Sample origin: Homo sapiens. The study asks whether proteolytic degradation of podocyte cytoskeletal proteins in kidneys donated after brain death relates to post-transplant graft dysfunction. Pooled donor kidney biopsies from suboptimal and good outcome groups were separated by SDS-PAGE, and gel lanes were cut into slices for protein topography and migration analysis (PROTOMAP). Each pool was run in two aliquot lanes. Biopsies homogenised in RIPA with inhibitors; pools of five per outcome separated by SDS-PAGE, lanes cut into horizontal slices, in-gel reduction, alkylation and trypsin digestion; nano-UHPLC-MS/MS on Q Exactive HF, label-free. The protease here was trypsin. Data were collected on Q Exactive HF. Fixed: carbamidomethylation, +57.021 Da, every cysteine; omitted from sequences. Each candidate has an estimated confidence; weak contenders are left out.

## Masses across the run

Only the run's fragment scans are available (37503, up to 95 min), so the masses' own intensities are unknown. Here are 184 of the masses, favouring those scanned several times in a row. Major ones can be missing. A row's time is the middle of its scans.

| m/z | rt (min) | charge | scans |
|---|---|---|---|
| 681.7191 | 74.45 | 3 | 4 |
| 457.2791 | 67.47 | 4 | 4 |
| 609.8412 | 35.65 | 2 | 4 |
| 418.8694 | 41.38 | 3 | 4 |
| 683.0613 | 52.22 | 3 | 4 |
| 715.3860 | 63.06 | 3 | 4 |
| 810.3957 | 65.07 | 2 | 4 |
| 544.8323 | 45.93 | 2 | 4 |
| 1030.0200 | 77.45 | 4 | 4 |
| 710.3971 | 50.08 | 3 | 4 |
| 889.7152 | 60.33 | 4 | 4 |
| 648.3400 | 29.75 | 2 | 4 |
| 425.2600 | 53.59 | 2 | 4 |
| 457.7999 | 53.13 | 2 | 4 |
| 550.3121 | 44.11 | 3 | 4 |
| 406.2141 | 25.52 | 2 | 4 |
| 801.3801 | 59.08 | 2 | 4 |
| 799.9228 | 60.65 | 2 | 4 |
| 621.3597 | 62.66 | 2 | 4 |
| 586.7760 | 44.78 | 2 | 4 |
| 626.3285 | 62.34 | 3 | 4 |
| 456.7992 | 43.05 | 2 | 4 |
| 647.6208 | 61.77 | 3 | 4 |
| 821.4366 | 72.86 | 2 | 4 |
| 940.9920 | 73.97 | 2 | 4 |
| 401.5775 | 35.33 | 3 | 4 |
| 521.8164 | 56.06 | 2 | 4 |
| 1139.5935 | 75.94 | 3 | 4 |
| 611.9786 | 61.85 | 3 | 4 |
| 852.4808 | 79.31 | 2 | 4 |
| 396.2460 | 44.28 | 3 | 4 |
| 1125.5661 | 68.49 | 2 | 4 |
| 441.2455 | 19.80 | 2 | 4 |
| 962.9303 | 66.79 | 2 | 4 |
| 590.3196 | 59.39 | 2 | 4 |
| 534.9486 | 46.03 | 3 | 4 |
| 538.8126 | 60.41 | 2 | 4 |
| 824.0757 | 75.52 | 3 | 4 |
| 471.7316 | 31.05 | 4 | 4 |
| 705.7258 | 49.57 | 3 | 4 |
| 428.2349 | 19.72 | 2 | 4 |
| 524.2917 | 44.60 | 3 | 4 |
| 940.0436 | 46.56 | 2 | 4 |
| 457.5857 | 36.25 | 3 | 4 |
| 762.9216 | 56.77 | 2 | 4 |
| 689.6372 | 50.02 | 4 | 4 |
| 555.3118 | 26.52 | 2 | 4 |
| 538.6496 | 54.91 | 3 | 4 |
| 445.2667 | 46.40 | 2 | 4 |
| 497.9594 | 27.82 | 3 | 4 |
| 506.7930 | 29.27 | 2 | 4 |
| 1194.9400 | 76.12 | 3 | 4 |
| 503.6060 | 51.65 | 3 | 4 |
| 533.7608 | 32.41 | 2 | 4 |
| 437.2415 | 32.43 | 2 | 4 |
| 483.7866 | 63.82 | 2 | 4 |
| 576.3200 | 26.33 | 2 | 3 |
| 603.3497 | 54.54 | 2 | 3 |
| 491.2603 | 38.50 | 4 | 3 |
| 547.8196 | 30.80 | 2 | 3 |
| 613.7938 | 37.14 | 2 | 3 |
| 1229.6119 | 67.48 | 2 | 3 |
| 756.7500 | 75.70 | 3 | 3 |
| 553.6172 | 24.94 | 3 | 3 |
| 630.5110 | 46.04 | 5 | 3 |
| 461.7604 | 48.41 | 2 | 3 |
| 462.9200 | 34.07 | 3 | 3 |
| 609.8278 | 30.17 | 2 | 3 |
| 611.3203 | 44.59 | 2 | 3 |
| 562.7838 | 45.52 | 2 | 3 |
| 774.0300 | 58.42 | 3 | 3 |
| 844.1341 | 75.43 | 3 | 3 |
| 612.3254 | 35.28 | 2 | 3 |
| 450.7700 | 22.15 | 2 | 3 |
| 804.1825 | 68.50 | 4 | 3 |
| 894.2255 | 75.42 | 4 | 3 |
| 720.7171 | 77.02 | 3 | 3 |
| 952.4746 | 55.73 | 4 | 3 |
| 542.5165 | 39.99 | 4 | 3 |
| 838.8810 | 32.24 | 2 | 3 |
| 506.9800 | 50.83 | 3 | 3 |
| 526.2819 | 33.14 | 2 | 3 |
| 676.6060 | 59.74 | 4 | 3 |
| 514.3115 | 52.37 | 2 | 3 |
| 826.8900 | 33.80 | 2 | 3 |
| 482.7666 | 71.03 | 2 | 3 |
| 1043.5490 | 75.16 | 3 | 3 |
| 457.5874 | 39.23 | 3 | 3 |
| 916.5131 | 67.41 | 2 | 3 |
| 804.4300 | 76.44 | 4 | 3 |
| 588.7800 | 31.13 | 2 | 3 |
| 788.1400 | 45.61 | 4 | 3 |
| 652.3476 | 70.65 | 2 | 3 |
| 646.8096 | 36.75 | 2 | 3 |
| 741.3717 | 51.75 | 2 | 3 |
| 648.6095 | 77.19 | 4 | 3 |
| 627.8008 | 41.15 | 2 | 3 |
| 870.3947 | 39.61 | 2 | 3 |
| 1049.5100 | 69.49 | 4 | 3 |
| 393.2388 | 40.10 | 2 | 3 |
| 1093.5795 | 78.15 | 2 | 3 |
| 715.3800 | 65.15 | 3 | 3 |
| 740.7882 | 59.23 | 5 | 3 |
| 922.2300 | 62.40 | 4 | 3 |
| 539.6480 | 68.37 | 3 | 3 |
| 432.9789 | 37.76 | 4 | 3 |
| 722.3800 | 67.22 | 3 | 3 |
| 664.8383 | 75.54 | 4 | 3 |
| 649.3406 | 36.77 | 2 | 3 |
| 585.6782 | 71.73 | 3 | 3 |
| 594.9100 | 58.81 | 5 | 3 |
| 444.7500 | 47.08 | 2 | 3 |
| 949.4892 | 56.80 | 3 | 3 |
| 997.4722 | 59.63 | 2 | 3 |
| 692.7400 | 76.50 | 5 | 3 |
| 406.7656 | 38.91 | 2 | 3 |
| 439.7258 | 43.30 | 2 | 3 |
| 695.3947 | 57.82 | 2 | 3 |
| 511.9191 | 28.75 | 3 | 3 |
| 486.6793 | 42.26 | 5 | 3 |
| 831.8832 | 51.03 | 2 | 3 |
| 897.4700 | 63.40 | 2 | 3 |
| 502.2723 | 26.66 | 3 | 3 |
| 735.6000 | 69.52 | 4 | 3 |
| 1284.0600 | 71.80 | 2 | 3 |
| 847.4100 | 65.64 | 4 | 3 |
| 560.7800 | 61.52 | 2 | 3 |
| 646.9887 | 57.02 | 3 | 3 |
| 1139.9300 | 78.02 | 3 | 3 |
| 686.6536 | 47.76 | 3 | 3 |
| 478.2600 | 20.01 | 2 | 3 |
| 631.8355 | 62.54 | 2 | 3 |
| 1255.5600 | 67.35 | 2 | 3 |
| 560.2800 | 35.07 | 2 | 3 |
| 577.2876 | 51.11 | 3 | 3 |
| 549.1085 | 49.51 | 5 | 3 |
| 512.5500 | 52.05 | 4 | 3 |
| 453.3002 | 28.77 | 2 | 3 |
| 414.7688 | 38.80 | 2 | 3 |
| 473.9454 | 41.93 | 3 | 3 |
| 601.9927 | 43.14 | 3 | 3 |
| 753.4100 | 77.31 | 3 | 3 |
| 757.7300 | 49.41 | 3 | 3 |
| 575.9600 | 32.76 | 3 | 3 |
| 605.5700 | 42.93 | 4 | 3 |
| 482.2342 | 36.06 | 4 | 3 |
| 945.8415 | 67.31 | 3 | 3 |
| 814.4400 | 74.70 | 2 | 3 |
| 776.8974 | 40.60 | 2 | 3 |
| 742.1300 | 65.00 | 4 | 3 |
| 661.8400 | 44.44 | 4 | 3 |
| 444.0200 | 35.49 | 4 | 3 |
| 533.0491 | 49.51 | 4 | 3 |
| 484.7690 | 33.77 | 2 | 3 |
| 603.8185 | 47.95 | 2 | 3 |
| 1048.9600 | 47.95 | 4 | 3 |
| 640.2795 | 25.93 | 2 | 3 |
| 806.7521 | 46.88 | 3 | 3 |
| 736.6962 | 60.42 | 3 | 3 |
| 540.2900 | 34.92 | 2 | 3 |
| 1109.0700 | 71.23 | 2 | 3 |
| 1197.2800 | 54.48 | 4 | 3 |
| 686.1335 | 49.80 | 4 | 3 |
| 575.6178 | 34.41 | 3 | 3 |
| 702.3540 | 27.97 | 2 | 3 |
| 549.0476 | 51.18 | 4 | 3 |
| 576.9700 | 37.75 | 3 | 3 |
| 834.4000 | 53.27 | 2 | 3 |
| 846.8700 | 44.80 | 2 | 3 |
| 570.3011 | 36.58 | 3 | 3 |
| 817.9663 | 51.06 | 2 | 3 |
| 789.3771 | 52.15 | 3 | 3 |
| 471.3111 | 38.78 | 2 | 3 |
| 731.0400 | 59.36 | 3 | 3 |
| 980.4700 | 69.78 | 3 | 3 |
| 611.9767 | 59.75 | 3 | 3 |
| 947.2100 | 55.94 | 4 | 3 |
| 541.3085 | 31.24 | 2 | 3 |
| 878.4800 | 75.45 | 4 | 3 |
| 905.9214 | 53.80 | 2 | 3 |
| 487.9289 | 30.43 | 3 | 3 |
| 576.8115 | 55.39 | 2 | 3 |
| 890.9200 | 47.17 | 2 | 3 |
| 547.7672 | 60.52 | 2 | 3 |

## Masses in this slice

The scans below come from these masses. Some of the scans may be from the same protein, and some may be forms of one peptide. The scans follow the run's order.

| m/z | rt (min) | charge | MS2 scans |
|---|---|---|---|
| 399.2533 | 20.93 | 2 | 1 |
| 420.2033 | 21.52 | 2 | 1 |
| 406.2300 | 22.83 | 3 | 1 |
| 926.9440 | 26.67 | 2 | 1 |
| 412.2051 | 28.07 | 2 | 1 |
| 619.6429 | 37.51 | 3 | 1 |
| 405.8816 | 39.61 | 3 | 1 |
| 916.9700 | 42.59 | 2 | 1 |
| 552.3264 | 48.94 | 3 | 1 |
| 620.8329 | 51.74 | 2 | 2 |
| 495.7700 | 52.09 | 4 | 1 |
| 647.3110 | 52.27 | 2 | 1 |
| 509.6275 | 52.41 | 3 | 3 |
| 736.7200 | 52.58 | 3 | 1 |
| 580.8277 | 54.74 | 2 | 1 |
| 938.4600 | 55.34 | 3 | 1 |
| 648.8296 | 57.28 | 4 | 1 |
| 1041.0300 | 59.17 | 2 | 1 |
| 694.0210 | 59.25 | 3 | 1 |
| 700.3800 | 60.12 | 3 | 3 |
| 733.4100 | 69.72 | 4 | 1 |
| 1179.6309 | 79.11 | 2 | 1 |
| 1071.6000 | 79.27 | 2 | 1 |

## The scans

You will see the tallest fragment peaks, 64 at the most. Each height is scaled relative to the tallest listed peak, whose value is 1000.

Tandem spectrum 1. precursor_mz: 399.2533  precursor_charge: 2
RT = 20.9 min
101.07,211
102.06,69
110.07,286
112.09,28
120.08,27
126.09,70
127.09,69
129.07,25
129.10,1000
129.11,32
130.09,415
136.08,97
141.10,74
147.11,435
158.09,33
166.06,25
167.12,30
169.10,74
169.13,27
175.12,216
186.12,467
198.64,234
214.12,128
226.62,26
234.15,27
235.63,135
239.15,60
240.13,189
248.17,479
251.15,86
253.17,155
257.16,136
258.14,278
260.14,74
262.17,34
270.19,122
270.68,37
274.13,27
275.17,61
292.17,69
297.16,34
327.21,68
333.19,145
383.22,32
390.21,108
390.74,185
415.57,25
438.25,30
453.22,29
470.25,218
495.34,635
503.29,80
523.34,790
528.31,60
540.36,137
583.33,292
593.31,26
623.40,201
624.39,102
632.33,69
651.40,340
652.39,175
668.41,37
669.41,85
Fragment annotation:
| m/z | ion |
|---|---|
| 101.07 | imm Q |
| 112.09 | imm R-NH3 |
| 129.10 | y1-H2O |
| 129.11 | imm R |
| 130.09 | y1-NH3 |
| 147.11 | y1 |
| 253.17 | b2-NH3 |
| 257.16 | y2-H2O |
| 258.14 | y2-NH3 |
| 262.17 | b5(2+) |
| 270.19 | b2 |
| 275.17 | y2 |
| 327.21 | b3 |
| 390.74 | prec-NH3(2+) |
| 495.34 | a5 |
| 523.34 | b5 |
| 528.31 | y5 |
| 623.40 | a6 |
| 651.40 | b6 |
Top candidate: LRGPVQK
Estimated confidence: 0.85
From: Band 4.1-like protein 5 (EPB41L5, Q9HCM4)

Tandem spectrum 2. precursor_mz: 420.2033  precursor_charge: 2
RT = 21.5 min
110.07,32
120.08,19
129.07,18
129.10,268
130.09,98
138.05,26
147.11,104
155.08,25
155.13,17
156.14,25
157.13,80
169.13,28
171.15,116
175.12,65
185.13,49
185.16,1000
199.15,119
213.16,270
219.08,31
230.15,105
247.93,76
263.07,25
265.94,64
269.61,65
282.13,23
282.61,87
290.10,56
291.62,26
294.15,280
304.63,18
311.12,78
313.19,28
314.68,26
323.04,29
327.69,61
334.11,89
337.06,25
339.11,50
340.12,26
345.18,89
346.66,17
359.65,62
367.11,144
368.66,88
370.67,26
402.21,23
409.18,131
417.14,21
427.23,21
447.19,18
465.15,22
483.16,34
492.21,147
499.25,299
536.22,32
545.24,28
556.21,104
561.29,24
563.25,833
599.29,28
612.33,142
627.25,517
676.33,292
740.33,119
Fragment annotation:
| m/z | ion |
|---|---|
| 129.10 | y1-H2O |
| 130.09 | y1-NH3 |
| 147.11 | y1 |
| 185.16 | a2 |
| 213.16 | b2 |
| 230.15 | y2-CH4SO |
| 269.61 | y4-H2O(2+) |
| 294.15 | y2 |
| 334.11 | internal-AM(+15.99)D |
| 345.18 | y3-CH4SO |
| 370.67 | y6(2+) |
| 409.18 | y3 |
| 447.19 | internal-LAM(+15.99)D |
| 492.21 | y4-CH4SO |
| 556.21 | y4 |
| 563.25 | y5-CH4SO |
| 627.25 | y5 |
| 676.33 | y6-CH4SO |
| 740.33 | y6 |
Top candidate: VLAM(+15.99)DM(+15.99)K
Estimated confidence: 0.99
From: Bifunctional epoxide hydrolase 2 (EPHX2, P34913)

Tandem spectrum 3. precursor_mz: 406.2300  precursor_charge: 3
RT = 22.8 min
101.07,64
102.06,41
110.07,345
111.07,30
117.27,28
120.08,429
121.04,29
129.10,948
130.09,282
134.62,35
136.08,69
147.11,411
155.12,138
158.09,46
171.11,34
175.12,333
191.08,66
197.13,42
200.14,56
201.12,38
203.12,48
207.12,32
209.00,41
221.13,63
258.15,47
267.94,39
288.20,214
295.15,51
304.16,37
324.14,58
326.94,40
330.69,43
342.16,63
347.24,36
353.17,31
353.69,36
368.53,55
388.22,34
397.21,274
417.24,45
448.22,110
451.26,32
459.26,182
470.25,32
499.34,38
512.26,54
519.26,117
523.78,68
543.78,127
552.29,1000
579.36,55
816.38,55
Fragment annotation:
| m/z | ion |
|---|---|
| 102.06 | imm E |
| 158.09 | y1-NH3 |
| 171.11 | b2 |
| 175.12 | y1 |
| 288.20 | y2 |
| 330.69 | y5(2+) |
| 368.53 | y9(3+) |
| 417.24 | y3 |
| 459.26 | y7(2+) |
| 523.78 | y8(2+) |
| 543.78 | y9-NH3(2+) |
| 552.29 | y9(2+) |
Top candidate: LGEKERSELR
Estimated confidence: 0.90
From: Phenylalanine--tRNA ligase alpha subunit (FARSA, Q9Y285)

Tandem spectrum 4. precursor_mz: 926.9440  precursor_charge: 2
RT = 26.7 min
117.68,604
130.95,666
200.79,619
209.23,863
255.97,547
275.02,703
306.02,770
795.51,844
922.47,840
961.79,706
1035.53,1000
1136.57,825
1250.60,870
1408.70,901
Fragment annotation:
| m/z | ion |
|---|---|
| 922.47 | y8 |
| 1035.53 | y9 |
| 1136.57 | y10 |
| 1408.70 | y13 |
Top candidate: GMQGASANTLNSETSTKR
Estimated confidence: 0.60
From: Caspase-10 (CASP10, Q92851), if the peptide is right

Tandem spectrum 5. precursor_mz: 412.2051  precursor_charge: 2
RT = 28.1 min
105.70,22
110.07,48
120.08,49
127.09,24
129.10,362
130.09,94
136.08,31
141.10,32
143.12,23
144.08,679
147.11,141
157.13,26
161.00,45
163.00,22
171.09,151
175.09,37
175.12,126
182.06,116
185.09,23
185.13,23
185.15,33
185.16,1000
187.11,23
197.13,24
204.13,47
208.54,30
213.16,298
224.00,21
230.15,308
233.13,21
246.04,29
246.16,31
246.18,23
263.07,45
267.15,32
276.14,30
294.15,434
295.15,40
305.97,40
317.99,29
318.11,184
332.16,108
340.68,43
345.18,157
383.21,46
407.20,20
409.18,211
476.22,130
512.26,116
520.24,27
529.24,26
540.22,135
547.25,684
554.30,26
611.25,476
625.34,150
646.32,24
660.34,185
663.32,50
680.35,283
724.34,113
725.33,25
Compared with scan 2, this peptide measures about 16.00 Da lighter. Shared peaks include that scan's b2, y1, y2 and y3. Moved by the same mass: scan 2's y4 to 540.22, y5 to 611.25, y6 to 724.34.
Fragment annotation:
| m/z | ion |
|---|---|
| 129.10 | y1-H2O |
| 130.09 | y1-NH3 |
| 147.11 | y1 |
| 185.16 | a2 |
| 213.16 | b2 |
| 230.15 | y2-CH4SO |
| 276.14 | y2-H2O |
| 294.15 | y2 |
| 318.11 | internal-AMD |
| 345.18 | y3-CH4SO |
| 409.18 | y3 |
| 476.22 | y4-CH4SO |
| 512.26 | b5-H2O |
| 540.22 | y4 |
| 547.25 | y5-CH4SO |
| 611.25 | y5 |
| 660.34 | y6-CH4SO |
| 724.34 | y6 |
Top candidate: VLAMDM(+15.99)K
Estimated confidence: 0.99
From: Bifunctional epoxide hydrolase 2 (EPHX2, P34913)

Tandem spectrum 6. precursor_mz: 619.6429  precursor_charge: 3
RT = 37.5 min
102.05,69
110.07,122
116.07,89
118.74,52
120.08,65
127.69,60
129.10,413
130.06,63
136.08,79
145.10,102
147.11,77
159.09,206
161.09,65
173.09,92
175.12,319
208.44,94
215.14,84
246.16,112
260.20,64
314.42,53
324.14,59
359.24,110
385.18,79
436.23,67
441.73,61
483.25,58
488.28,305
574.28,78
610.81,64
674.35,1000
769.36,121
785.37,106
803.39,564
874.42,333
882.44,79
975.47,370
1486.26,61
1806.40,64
Fragment annotation:
| m/z | ion |
|---|---|
| 102.05 | imm E |
| 110.07 | imm H |
| 145.10 | internal-TA-CO |
| 159.09 | imm W |
| 161.09 | a2 |
| 173.09 | internal-TA |
| 175.12 | y1 |
| 215.14 | internal-LT |
| 246.16 | y2 |
| 324.14 | internal-HW |
| 359.24 | y3 |
| 385.18 | b6(2+) |
| 436.23 | b4-H2O |
| 441.73 | b7(2+) |
| 483.25 | b8-H2O(2+) |
| 488.28 | y4 |
| 674.35 | y6 |
| 769.36 | b6 |
| 785.37 | y7-H2O |
| 803.39 | y7 |
| 874.42 | y8 |
| 882.44 | b7 |
| 975.47 | y9 |
Top candidate: STKHWELTAEGEEIAR
Estimated confidence: 0.99
From: Phenylalanine--tRNA ligase alpha subunit (FARSA, Q9Y285)

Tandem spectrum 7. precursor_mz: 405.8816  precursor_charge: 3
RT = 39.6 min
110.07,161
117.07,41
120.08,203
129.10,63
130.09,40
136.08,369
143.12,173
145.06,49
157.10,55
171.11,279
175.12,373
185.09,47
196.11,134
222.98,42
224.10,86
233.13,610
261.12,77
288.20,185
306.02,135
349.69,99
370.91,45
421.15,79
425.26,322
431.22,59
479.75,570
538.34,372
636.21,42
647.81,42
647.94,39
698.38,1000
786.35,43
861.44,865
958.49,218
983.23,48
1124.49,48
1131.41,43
Fragment annotation:
| m/z | ion |
|---|---|
| 110.07 | imm H |
| 117.07 | internal-GS-CO |
| 136.08 | imm Y |
| 143.12 | a2 |
| 145.06 | internal-GS |
| 157.10 | internal-SP-CO |
| 171.11 | b2 |
| 175.12 | y1 |
| 185.09 | internal-SP |
| 233.13 | internal-PY-CO |
| 261.12 | internal-PY |
| 288.20 | y2 |
| 349.69 | y5(2+) |
| 421.15 | internal-PYC |
| 425.26 | y3 |
| 431.22 | y6(2+) |
| 479.75 | y7(2+) |
| 538.34 | y4 |
| 698.38 | y5 |
| 861.44 | y6 |
| 958.49 | y7 |
Top candidate: IGSPYCLHLR
Estimated confidence: 0.99
From: Band 4.1-like protein 5 (EPB41L5, Q9HCM4)

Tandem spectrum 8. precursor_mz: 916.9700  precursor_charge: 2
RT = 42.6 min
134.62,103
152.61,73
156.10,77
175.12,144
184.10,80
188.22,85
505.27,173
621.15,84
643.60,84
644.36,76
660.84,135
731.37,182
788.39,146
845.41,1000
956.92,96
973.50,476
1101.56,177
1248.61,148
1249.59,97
Fragment annotation:
| m/z | ion |
|---|---|
| 175.12 | y1 |
| 505.27 | y5 |
| 731.37 | b7 |
| 788.39 | y8 |
| 845.41 | y9 |
| 973.50 | y10 |
| 1101.56 | b11 |
| 1248.61 | y12 |
Top candidate: GLLNDAFQKGGPEGATTR as its M+1 isotope
Estimated confidence: 0.85
From: Bifunctional epoxide hydrolase 2 (EPHX2, P34913)

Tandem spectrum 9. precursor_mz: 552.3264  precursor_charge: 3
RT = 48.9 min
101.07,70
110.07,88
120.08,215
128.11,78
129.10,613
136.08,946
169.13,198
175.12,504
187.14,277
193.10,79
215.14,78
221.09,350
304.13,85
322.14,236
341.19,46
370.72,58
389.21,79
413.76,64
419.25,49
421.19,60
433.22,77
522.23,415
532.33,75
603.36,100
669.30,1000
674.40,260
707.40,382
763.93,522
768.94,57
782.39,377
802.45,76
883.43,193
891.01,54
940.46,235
Fragment annotation:
| m/z | ion |
|---|---|
| 101.07 | imm Q |
| 175.12 | y1 |
| 370.72 | b6(2+) |
| 419.25 | y3 |
| 532.33 | y4 |
| 603.36 | y5 |
| 674.40 | y6 |
| 707.40 | y12(2+) |
| 763.93 | y13(2+) |
| 802.45 | y7 |
Top candidate: KINRPMLQAALMLR
Estimated confidence: 0.99
From: Bifunctional epoxide hydrolase 2 (EPHX2, P34913)

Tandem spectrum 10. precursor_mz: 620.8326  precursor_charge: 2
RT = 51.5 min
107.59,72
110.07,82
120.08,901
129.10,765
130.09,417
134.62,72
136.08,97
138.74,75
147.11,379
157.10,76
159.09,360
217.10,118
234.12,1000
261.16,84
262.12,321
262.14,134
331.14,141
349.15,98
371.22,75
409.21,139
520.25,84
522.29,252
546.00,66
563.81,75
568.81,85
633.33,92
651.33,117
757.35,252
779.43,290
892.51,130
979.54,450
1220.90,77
Fragment annotation:
| m/z | ion |
|---|---|
| 120.08 | imm F |
| 129.10 | y1-H2O |
| 130.09 | y1-NH3 |
| 147.11 | y1 |
| 234.12 | a2 |
| 262.12 | b2 |
| 262.14 | y2 |
| 331.14 | b3-H2O |
| 349.15 | b3 |
| 371.22 | internal-IKE |
| 409.21 | y3 |
| 522.29 | y4 |
| 563.81 | y9(2+) |
| 633.33 | y5-H2O |
| 651.33 | y5 |
| 779.43 | y6 |
| 892.51 | y7 |
| 979.54 | b8 |
Top candidate: NFSIKEIFDK
Estimated confidence: 0.99
From: Bifunctional epoxide hydrolase 2 (EPHX2, P34913)

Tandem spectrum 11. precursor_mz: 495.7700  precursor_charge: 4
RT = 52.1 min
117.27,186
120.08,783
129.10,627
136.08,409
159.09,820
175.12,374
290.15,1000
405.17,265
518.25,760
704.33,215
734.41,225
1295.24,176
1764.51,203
Fragment annotation:
| m/z | ion |
|---|---|
| 120.08 | imm F |
| 129.10 | b2(2+) |
| 159.09 | imm W |
| 175.12 | y1 |
| 290.15 | y2 |
| 405.17 | y3 |
| 518.25 | y4 |
| 704.33 | y5 |
| 734.41 | b7 |
Top candidate: KKGFTTAILTNTWLDDR
Estimated confidence: 0.90
From: Bifunctional epoxide hydrolase 2 (EPHX2, P34913)

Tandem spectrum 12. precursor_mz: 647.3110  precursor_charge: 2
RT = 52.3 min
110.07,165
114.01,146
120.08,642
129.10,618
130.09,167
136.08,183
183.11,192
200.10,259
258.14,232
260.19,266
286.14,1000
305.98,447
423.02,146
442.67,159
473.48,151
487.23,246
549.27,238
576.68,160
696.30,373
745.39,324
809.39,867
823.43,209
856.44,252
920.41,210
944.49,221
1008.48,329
Fragment annotation:
| m/z | ion |
|---|---|
| 129.10 | y1-H2O |
| 130.09 | y1-NH3 |
| 200.10 | internal-AQ |
| 258.14 | a3 |
| 260.19 | y2 |
| 286.14 | b3 |
| 549.27 | y4 |
| 696.30 | y5 |
| 745.39 | y6-CH4SO |
| 809.39 | y6 |
| 920.41 | y7-NH3 |
| 944.49 | y8-CH4SO |
| 1008.48 | y8 |
Top candidate: DGLAQLM(+15.99)CELK
Estimated confidence: 0.99
From: Bifunctional epoxide hydrolase 2 (EPHX2, P34913)

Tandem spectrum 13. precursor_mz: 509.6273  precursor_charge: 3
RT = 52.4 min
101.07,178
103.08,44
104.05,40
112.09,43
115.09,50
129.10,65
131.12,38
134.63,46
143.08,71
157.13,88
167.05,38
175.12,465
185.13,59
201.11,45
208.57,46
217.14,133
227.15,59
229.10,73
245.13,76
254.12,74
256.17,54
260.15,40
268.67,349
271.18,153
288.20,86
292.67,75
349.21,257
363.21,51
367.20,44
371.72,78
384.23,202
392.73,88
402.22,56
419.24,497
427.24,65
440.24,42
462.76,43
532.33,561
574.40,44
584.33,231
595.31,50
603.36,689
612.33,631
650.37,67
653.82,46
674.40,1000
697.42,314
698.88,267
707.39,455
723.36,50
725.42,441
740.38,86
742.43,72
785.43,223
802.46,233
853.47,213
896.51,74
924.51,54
Relative to scan 9, this peptide measures about 128.10 Da lighter. Recurring here: that scan's y1, y3, y4, y5, y6, y7 and y12(2+).
Fragment annotation:
| m/z | ion |
|---|---|
| 101.07 | imm Q |
| 104.05 | imm M |
| 112.09 | imm R-NH3 |
| 115.09 | internal-AA-CO |
| 143.08 | internal-AA |
| 157.13 | internal-AL-CO |
| 175.12 | y1 |
| 185.13 | internal-AL |
| 201.11 | internal-PM-CO |
| 217.14 | internal-ML-CO |
| 229.10 | internal-PM |
| 245.13 | internal-ML |
| 256.17 | internal-AAL |
| 271.18 | y2-NH3 |
| 288.20 | y2 |
| 363.21 | b6(2+) |
| 384.23 | b3 |
| 402.22 | y3-NH3 |
| 419.24 | y3 |
| 427.24 | b7(2+) |
| 462.76 | b8(2+) |
| 532.33 | y4 |
| 584.33 | a5 |
| 595.31 | b5-NH3 |
| 603.36 | y5 |
| 612.33 | b5 |
| 650.37 | y11(2+) |
| 674.40 | y6 |
| 697.42 | a6 |
| 698.88 | y12-NH3(2+) |
| 707.39 | y12(2+) |
| 725.42 | b6 |
| 785.43 | y7-NH3 |
| 802.46 | y7 |
| 853.47 | b7 |
| 896.51 | a8 |
| 924.51 | b8 |
Top candidate: INRPMLQAALMLR
Estimated confidence: 0.99
From: Bifunctional epoxide hydrolase 2 (EPHX2, P34913)

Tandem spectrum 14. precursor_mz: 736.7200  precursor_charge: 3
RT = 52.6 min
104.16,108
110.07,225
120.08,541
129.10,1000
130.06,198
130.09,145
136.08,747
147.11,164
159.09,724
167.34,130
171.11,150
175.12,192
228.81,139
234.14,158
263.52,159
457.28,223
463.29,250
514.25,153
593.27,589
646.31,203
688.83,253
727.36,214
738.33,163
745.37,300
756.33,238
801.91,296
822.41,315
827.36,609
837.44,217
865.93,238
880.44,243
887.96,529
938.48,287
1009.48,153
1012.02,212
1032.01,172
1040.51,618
Fragment annotation:
| m/z | ion |
|---|---|
| 120.08 | imm F |
| 159.09 | imm W |
| 175.12 | y1 |
| 688.83 | y11(2+) |
| 745.37 | y12(2+) |
| 801.91 | y13(2+) |
| 837.44 | y14(2+) |
| 887.96 | y15(2+) |
| 938.48 | y16(2+) |
| 1012.02 | y17(2+) |
| 1032.01 | y18-NH3(2+) |
| 1040.51 | y18(2+) |
Top candidate: KGFTTAILTNTWLDDRAER
Estimated confidence: 0.99
From: Bifunctional epoxide hydrolase 2 (EPHX2, P34913)

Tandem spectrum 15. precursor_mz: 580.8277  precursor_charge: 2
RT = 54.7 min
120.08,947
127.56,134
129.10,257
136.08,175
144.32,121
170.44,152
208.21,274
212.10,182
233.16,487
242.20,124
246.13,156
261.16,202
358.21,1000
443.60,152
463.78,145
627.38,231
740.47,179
Fragment annotation:
| m/z | ion |
|---|---|
| 120.08 | imm F |
| 129.10 | y1-H2O |
| 212.10 | internal-PN |
| 233.16 | a2 |
| 261.16 | b2 |
| 358.21 | y3 |
| 627.38 | y6 |
| 740.47 | y7 |
Top candidate: FLCIGLVPNK
Estimated confidence: 0.90
From: Caspase-10 (CASP10, Q92851)

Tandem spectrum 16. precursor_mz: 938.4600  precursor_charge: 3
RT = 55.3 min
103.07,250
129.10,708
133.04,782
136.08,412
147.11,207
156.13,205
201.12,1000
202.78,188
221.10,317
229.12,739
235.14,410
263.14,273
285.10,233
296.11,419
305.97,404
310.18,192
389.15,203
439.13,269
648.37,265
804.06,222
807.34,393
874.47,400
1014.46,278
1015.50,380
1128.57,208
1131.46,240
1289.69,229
Fragment annotation:
| m/z | ion |
|---|---|
| 129.10 | y1-H2O |
| 133.04 | imm C(cam) |
| 136.08 | imm Y |
| 147.11 | y1 |
| 221.10 | b2-CH4SO |
| 285.10 | b2 |
| 310.18 | y2 |
| 648.37 | y5 |
| 807.34 | b6 |
| 874.47 | y7 |
| 1289.69 | y11 |
Top candidate: M(+15.99)HFDFLIESCQVGMVKPEPQIYK as its M+1 isotope
Estimated confidence: 0.85
From: Bifunctional epoxide hydrolase 2 (EPHX2, P34913)

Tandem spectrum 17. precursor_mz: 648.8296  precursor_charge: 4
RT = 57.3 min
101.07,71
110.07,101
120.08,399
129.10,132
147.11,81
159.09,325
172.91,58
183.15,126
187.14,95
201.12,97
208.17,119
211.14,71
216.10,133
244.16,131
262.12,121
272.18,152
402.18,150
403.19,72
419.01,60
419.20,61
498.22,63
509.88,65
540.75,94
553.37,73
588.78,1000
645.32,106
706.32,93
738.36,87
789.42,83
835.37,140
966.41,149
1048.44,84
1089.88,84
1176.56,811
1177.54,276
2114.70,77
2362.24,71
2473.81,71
Fragment annotation:
| m/z | ion |
|---|---|
| 101.07 | imm Q |
| 129.10 | y1-H2O |
| 147.11 | y1 |
| 159.09 | imm W |
| 183.15 | internal-IP-CO |
| 201.12 | internal-LS |
| 211.14 | internal-IP |
| 216.10 | internal-SQ |
| 402.18 | internal-SQW |
| 588.78 | y9(2+) |
| 645.32 | y10(2+) |
| 706.32 | y5 |
| 738.36 | y11(2+) |
| 789.42 | b7 |
| 835.37 | y6 |
| 966.41 | y7 |
| 1176.56 | y9 |
Top candidate: LM(+15.99)KGEITLSQWIPLMEENCRK
Estimated confidence: 0.90
From: Bifunctional epoxide hydrolase 2 (EPHX2, P34913)

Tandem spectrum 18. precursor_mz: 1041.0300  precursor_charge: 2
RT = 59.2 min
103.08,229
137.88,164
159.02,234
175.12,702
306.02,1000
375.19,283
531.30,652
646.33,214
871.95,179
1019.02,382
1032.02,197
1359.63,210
Fragment annotation:
| m/z | ion |
|---|---|
| 175.12 | y1 |
| 375.19 | y3 |
| 531.30 | y4 |
| 646.33 | y5 |
| 1032.02 | prec-NH3(2+) |
| 1359.63 | y11-NH3 |
Top candidate: GFTTAILTNTWLDDRAER as its M+1 isotope
Estimated confidence: 0.60
From: Bifunctional epoxide hydrolase 2 (EPHX2, P34913), if the peptide is right

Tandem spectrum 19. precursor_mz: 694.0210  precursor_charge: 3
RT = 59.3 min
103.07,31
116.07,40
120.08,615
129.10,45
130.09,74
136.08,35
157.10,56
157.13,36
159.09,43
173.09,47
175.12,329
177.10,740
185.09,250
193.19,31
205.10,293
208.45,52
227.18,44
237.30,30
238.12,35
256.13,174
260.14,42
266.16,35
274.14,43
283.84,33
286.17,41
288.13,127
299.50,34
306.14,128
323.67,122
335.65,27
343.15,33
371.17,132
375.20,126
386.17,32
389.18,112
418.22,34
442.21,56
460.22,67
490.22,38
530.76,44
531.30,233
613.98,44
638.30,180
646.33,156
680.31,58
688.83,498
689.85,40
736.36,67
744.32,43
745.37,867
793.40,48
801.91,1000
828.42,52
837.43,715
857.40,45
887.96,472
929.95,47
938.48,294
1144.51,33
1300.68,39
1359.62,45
Relative to scan 14, the neutral mass is about 128.10 Da lighter. The peaks in common include scan 14's y1, y11(2+), y12(2+), y13(2+), y14(2+), y15(2+) and y16(2+).
Fragment annotation:
| m/z | ion |
|---|---|
| 120.08 | imm F |
| 159.09 | imm W |
| 173.09 | internal-TA |
| 175.12 | y1 |
| 177.10 | a2 |
| 205.10 | b2 |
| 227.18 | internal-IL |
| 256.13 | internal-TTA-H2O |
| 266.16 | y4(2+) |
| 274.14 | internal-TTA |
| 286.17 | internal-TAI |
| 288.13 | b3-H2O |
| 306.14 | b3 |
| 323.67 | y5(2+) |
| 375.20 | y3 |
| 389.18 | b4-H2O |
| 460.22 | b5-H2O |
| 530.76 | y8(2+) |
| 531.30 | y4 |
| 638.30 | y10(2+) |
| 646.33 | y5 |
| 680.31 | y11-NH3(2+) |
| 688.83 | y11(2+) |
| 736.36 | y12-H2O(2+) |
| 744.32 | y6-NH3 |
| 745.37 | y12(2+) |
| 793.40 | y13-NH3(2+) |
| 801.91 | y13(2+) |
| 828.42 | y14-H2O(2+) |
| 837.43 | y14(2+) |
| 857.40 | y7-NH3 |
| 887.96 | y15(2+) |
| 929.95 | y16-NH3(2+) |
| 938.48 | y16(2+) |
| 1359.62 | y11-NH3 |
Top candidate: GFTTAILTNTWLDDRAER
Estimated confidence: 0.99
From: Bifunctional epoxide hydrolase 2 (EPHX2, P34913)

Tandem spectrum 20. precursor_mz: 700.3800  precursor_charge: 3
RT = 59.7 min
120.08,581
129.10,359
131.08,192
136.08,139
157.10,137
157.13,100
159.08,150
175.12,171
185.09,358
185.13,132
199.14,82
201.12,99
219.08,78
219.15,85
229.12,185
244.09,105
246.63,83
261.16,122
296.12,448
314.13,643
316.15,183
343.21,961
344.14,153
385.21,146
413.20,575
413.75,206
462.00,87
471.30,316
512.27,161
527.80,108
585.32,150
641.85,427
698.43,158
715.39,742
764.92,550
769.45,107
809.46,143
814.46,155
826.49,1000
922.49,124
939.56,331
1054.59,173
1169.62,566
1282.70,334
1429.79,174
Fragment annotation:
| m/z | ion |
|---|---|
| 120.08 | imm F |
| 131.08 | a2 |
| 157.10 | internal-SP-CO |
| 159.08 | b2 |
| 175.12 | y1 |
| 185.09 | internal-SP |
| 199.14 | internal-VV |
| 201.12 | internal-EV-CO |
| 229.12 | internal-EV |
| 261.16 | internal-FL |
| 296.12 | internal-PSE-H2O |
| 314.13 | internal-PSE |
| 316.15 | internal-SEV |
| 343.21 | y3 |
| 344.14 | internal-LDD |
| 413.20 | internal-PSEV |
| 413.75 | y8(2+) |
| 471.30 | y4 |
| 512.27 | internal-PSEVV |
| 527.80 | y10(2+) |
| 585.32 | y11(2+) |
| 641.85 | y12(2+) |
| 698.43 | y6 |
| 715.39 | y13(2+) |
| 764.92 | y14(2+) |
| 809.46 | y8-NH3 |
| 814.46 | y15(2+) |
| 826.49 | y8 |
| 922.49 | y17(2+) |
| 939.56 | y9 |
| 1054.59 | y10 |
| 1169.62 | y11 |
| 1282.70 | y12 |
| 1429.79 | y13 |
Top candidate: ASPSEVVFLDDIGANLKPAR
Estimated confidence: 0.90
From: Bifunctional epoxide hydrolase 2 (EPHX2, P34913)

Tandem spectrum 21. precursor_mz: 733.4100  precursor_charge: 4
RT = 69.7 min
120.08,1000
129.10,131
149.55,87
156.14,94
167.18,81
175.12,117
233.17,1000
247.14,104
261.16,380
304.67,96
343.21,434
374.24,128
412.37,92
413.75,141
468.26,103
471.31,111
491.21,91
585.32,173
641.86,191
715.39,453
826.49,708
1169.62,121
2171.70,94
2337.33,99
Fragment annotation:
| m/z | ion |
|---|---|
| 120.08 | imm F |
| 175.12 | y1 |
| 233.17 | a2 |
| 247.14 | internal-VF |
| 261.16 | b2 |
| 343.21 | y3 |
| 374.24 | b3 |
| 413.75 | y8(2+) |
| 471.31 | y4 |
| 491.21 | internal-FLDD |
| 585.32 | y11(2+) |
| 641.86 | y12(2+) |
| 715.39 | y13(2+) |
| 826.49 | y8 |
| 1169.62 | y11 |
Top candidate: FLLDTLKASPSEVVFLDDIGANLKPAR as its M+1 isotope
Estimated confidence: 0.90
From: Bifunctional epoxide hydrolase 2 (EPHX2, P34913)

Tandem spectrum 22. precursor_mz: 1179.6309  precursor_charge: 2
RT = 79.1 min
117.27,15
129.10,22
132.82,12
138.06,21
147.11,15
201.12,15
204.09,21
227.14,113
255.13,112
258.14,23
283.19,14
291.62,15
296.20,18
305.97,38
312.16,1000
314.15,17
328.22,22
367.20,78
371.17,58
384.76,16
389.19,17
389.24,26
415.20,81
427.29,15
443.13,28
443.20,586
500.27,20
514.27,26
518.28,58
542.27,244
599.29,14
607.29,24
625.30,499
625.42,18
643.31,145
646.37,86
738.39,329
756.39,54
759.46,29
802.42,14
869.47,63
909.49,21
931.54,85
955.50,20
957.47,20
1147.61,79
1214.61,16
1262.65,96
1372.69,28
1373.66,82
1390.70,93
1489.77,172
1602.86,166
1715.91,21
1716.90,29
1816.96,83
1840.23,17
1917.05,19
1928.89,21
Fragment annotation:
| m/z | ion |
|---|---|
| 129.10 | y1-H2O |
| 147.11 | y1 |
| 201.12 | internal-VT |
| 227.14 | a2 |
| 255.13 | b2 |
| 258.14 | y2-H2O |
| 312.16 | b3 |
| 328.22 | internal-TIL |
| 389.19 | internal-GMVT |
| 389.24 | y3 |
| 415.20 | a4 |
| 427.29 | internal-VTIL |
| 443.20 | b4 |
| 500.27 | y4-H2O |
| 514.27 | a5 |
| 518.28 | y4 |
| 542.27 | b5 |
| 625.30 | b6-H2O |
| 643.31 | b6 |
| 646.37 | y5 |
| 738.39 | b7-H2O |
| 756.39 | b7 |
| 759.46 | y6 |
| 869.47 | b8 |
| 931.54 | y8 |
| 1147.61 | y10 |
| 1262.65 | y11 |
| 1372.69 | y12-H2O |
| 1373.66 | y12-NH3 |
| 1390.70 | y12 |
| 1489.77 | y13 |
| 1602.86 | y14 |
| 1715.91 | y15 |
| 1816.96 | y16 |
Top candidate: (+26.02)-DLGMVTILVQDTDTALKELEK
Estimated confidence: 0.90
From: Bifunctional epoxide hydrolase 2 (EPHX2, P34913)

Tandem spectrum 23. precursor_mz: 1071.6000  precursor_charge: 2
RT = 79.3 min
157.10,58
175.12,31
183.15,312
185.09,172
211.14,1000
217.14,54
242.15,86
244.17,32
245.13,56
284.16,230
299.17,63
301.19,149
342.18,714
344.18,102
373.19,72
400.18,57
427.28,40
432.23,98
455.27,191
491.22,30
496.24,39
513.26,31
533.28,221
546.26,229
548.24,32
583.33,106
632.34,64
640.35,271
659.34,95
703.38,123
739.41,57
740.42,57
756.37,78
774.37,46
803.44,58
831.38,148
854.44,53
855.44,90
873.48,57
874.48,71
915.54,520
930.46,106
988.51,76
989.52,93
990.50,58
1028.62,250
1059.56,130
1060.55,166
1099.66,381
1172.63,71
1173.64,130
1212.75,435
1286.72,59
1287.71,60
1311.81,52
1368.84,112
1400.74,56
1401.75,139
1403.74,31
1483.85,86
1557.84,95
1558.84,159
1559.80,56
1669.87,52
Fragment annotation:
| m/z | ion |
|---|---|
| 157.10 | a2 |
| 175.12 | y1 |
| 185.09 | b2 |
| 284.16 | b3 |
| 491.22 | internal-FDLD |
| 546.26 | b5 |
| 659.34 | b6 |
| 774.37 | b7 |
| 831.38 | b8 |
| 915.54 | y9 |
| 930.46 | b9 |
| 1028.62 | y10 |
| 1099.66 | y11 |
| 1212.75 | y12 |
| 1311.81 | y13 |
| 1368.84 | y14 |
Top candidate: (+42.01)-AAVFDLDGVLALPAVFGVLGR
Estimated confidence: 0.85
From: Bifunctional epoxide hydrolase 2 (EPHX2, P34913)

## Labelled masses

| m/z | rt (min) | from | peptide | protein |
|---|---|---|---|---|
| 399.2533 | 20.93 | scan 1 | LRGPVQK | EPB41L5 |
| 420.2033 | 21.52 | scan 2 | VLAM(+15.99)DM(+15.99)K | EPHX2 |
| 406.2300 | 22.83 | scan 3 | LGEKERSELR | FARSA |
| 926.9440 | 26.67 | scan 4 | GMQGASANTLNSETSTKR (uncertain) | CASP10, if the peptide is right |
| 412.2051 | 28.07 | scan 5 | VLAMDM(+15.99)K | EPHX2 |
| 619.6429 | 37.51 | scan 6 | STKHWELTAEGEEIAR | FARSA |
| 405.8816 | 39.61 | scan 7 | IGSPYCLHLR | EPB41L5 |
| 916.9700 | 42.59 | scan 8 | GLLNDAFQKGGPEGATTR as its M+1 isotope | EPHX2 |
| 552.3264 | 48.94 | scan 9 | KINRPMLQAALMLR | EPHX2 |
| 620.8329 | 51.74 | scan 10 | NFSIKEIFDK | EPHX2 |
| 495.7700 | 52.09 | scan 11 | KKGFTTAILTNTWLDDR | EPHX2 |
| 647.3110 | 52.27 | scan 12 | DGLAQLM(+15.99)CELK | EPHX2 |
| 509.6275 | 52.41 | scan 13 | INRPMLQAALMLR | EPHX2 |
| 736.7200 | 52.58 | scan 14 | KGFTTAILTNTWLDDRAER | EPHX2 |
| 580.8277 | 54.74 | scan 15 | FLCIGLVPNK | CASP10 |
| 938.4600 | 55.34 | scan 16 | M(+15.99)HFDFLIESCQVGMVKPEPQIYK as its M+1 isotope | EPHX2 |
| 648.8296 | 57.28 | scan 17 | LM(+15.99)KGEITLSQWIPLMEENCRK | EPHX2 |
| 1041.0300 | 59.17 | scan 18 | GFTTAILTNTWLDDRAER as its M+1 isotope (uncertain) | EPHX2, if the peptide is right |
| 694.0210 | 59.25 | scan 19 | GFTTAILTNTWLDDRAER | EPHX2 |
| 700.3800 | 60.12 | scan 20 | ASPSEVVFLDDIGANLKPAR | EPHX2 |
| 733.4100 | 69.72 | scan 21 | FLLDTLKASPSEVVFLDDIGANLKPAR as its M+1 isotope | EPHX2 |
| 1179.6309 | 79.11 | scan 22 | (+26.02)-DLGMVTILVQDTDTALKELEK | EPHX2 |
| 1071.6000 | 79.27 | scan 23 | (+42.01)-AAVFDLDGVLALPAVFGVLGR | EPHX2 |

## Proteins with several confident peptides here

- Scans 1 and 7: 2 peptides of Band 4.1-like protein 5 (EPB41L5, Q9HCM4). These scans cover residues 110-119 and 325-331 of its 733 residues.
- Scans 2, 5, 8, 9, 10, 11, 12, 13, 14, 16, 17, 19, 20, 21, 22 and 23: 15 peptides of Bifunctional epoxide hydrolase 2 (EPHX2, P34913). These scans cover residues 5-25, 35-73, 85-94, 100-215 and 288-294 of its 555 residues. Scan 18 may belong here too.
- Scans 3 and 6: 2 peptides of Phenylalanine--tRNA ligase alpha subunit (FARSA, Q9Y285). These scans cover residues 57-72 and 151-160 of its 508 residues.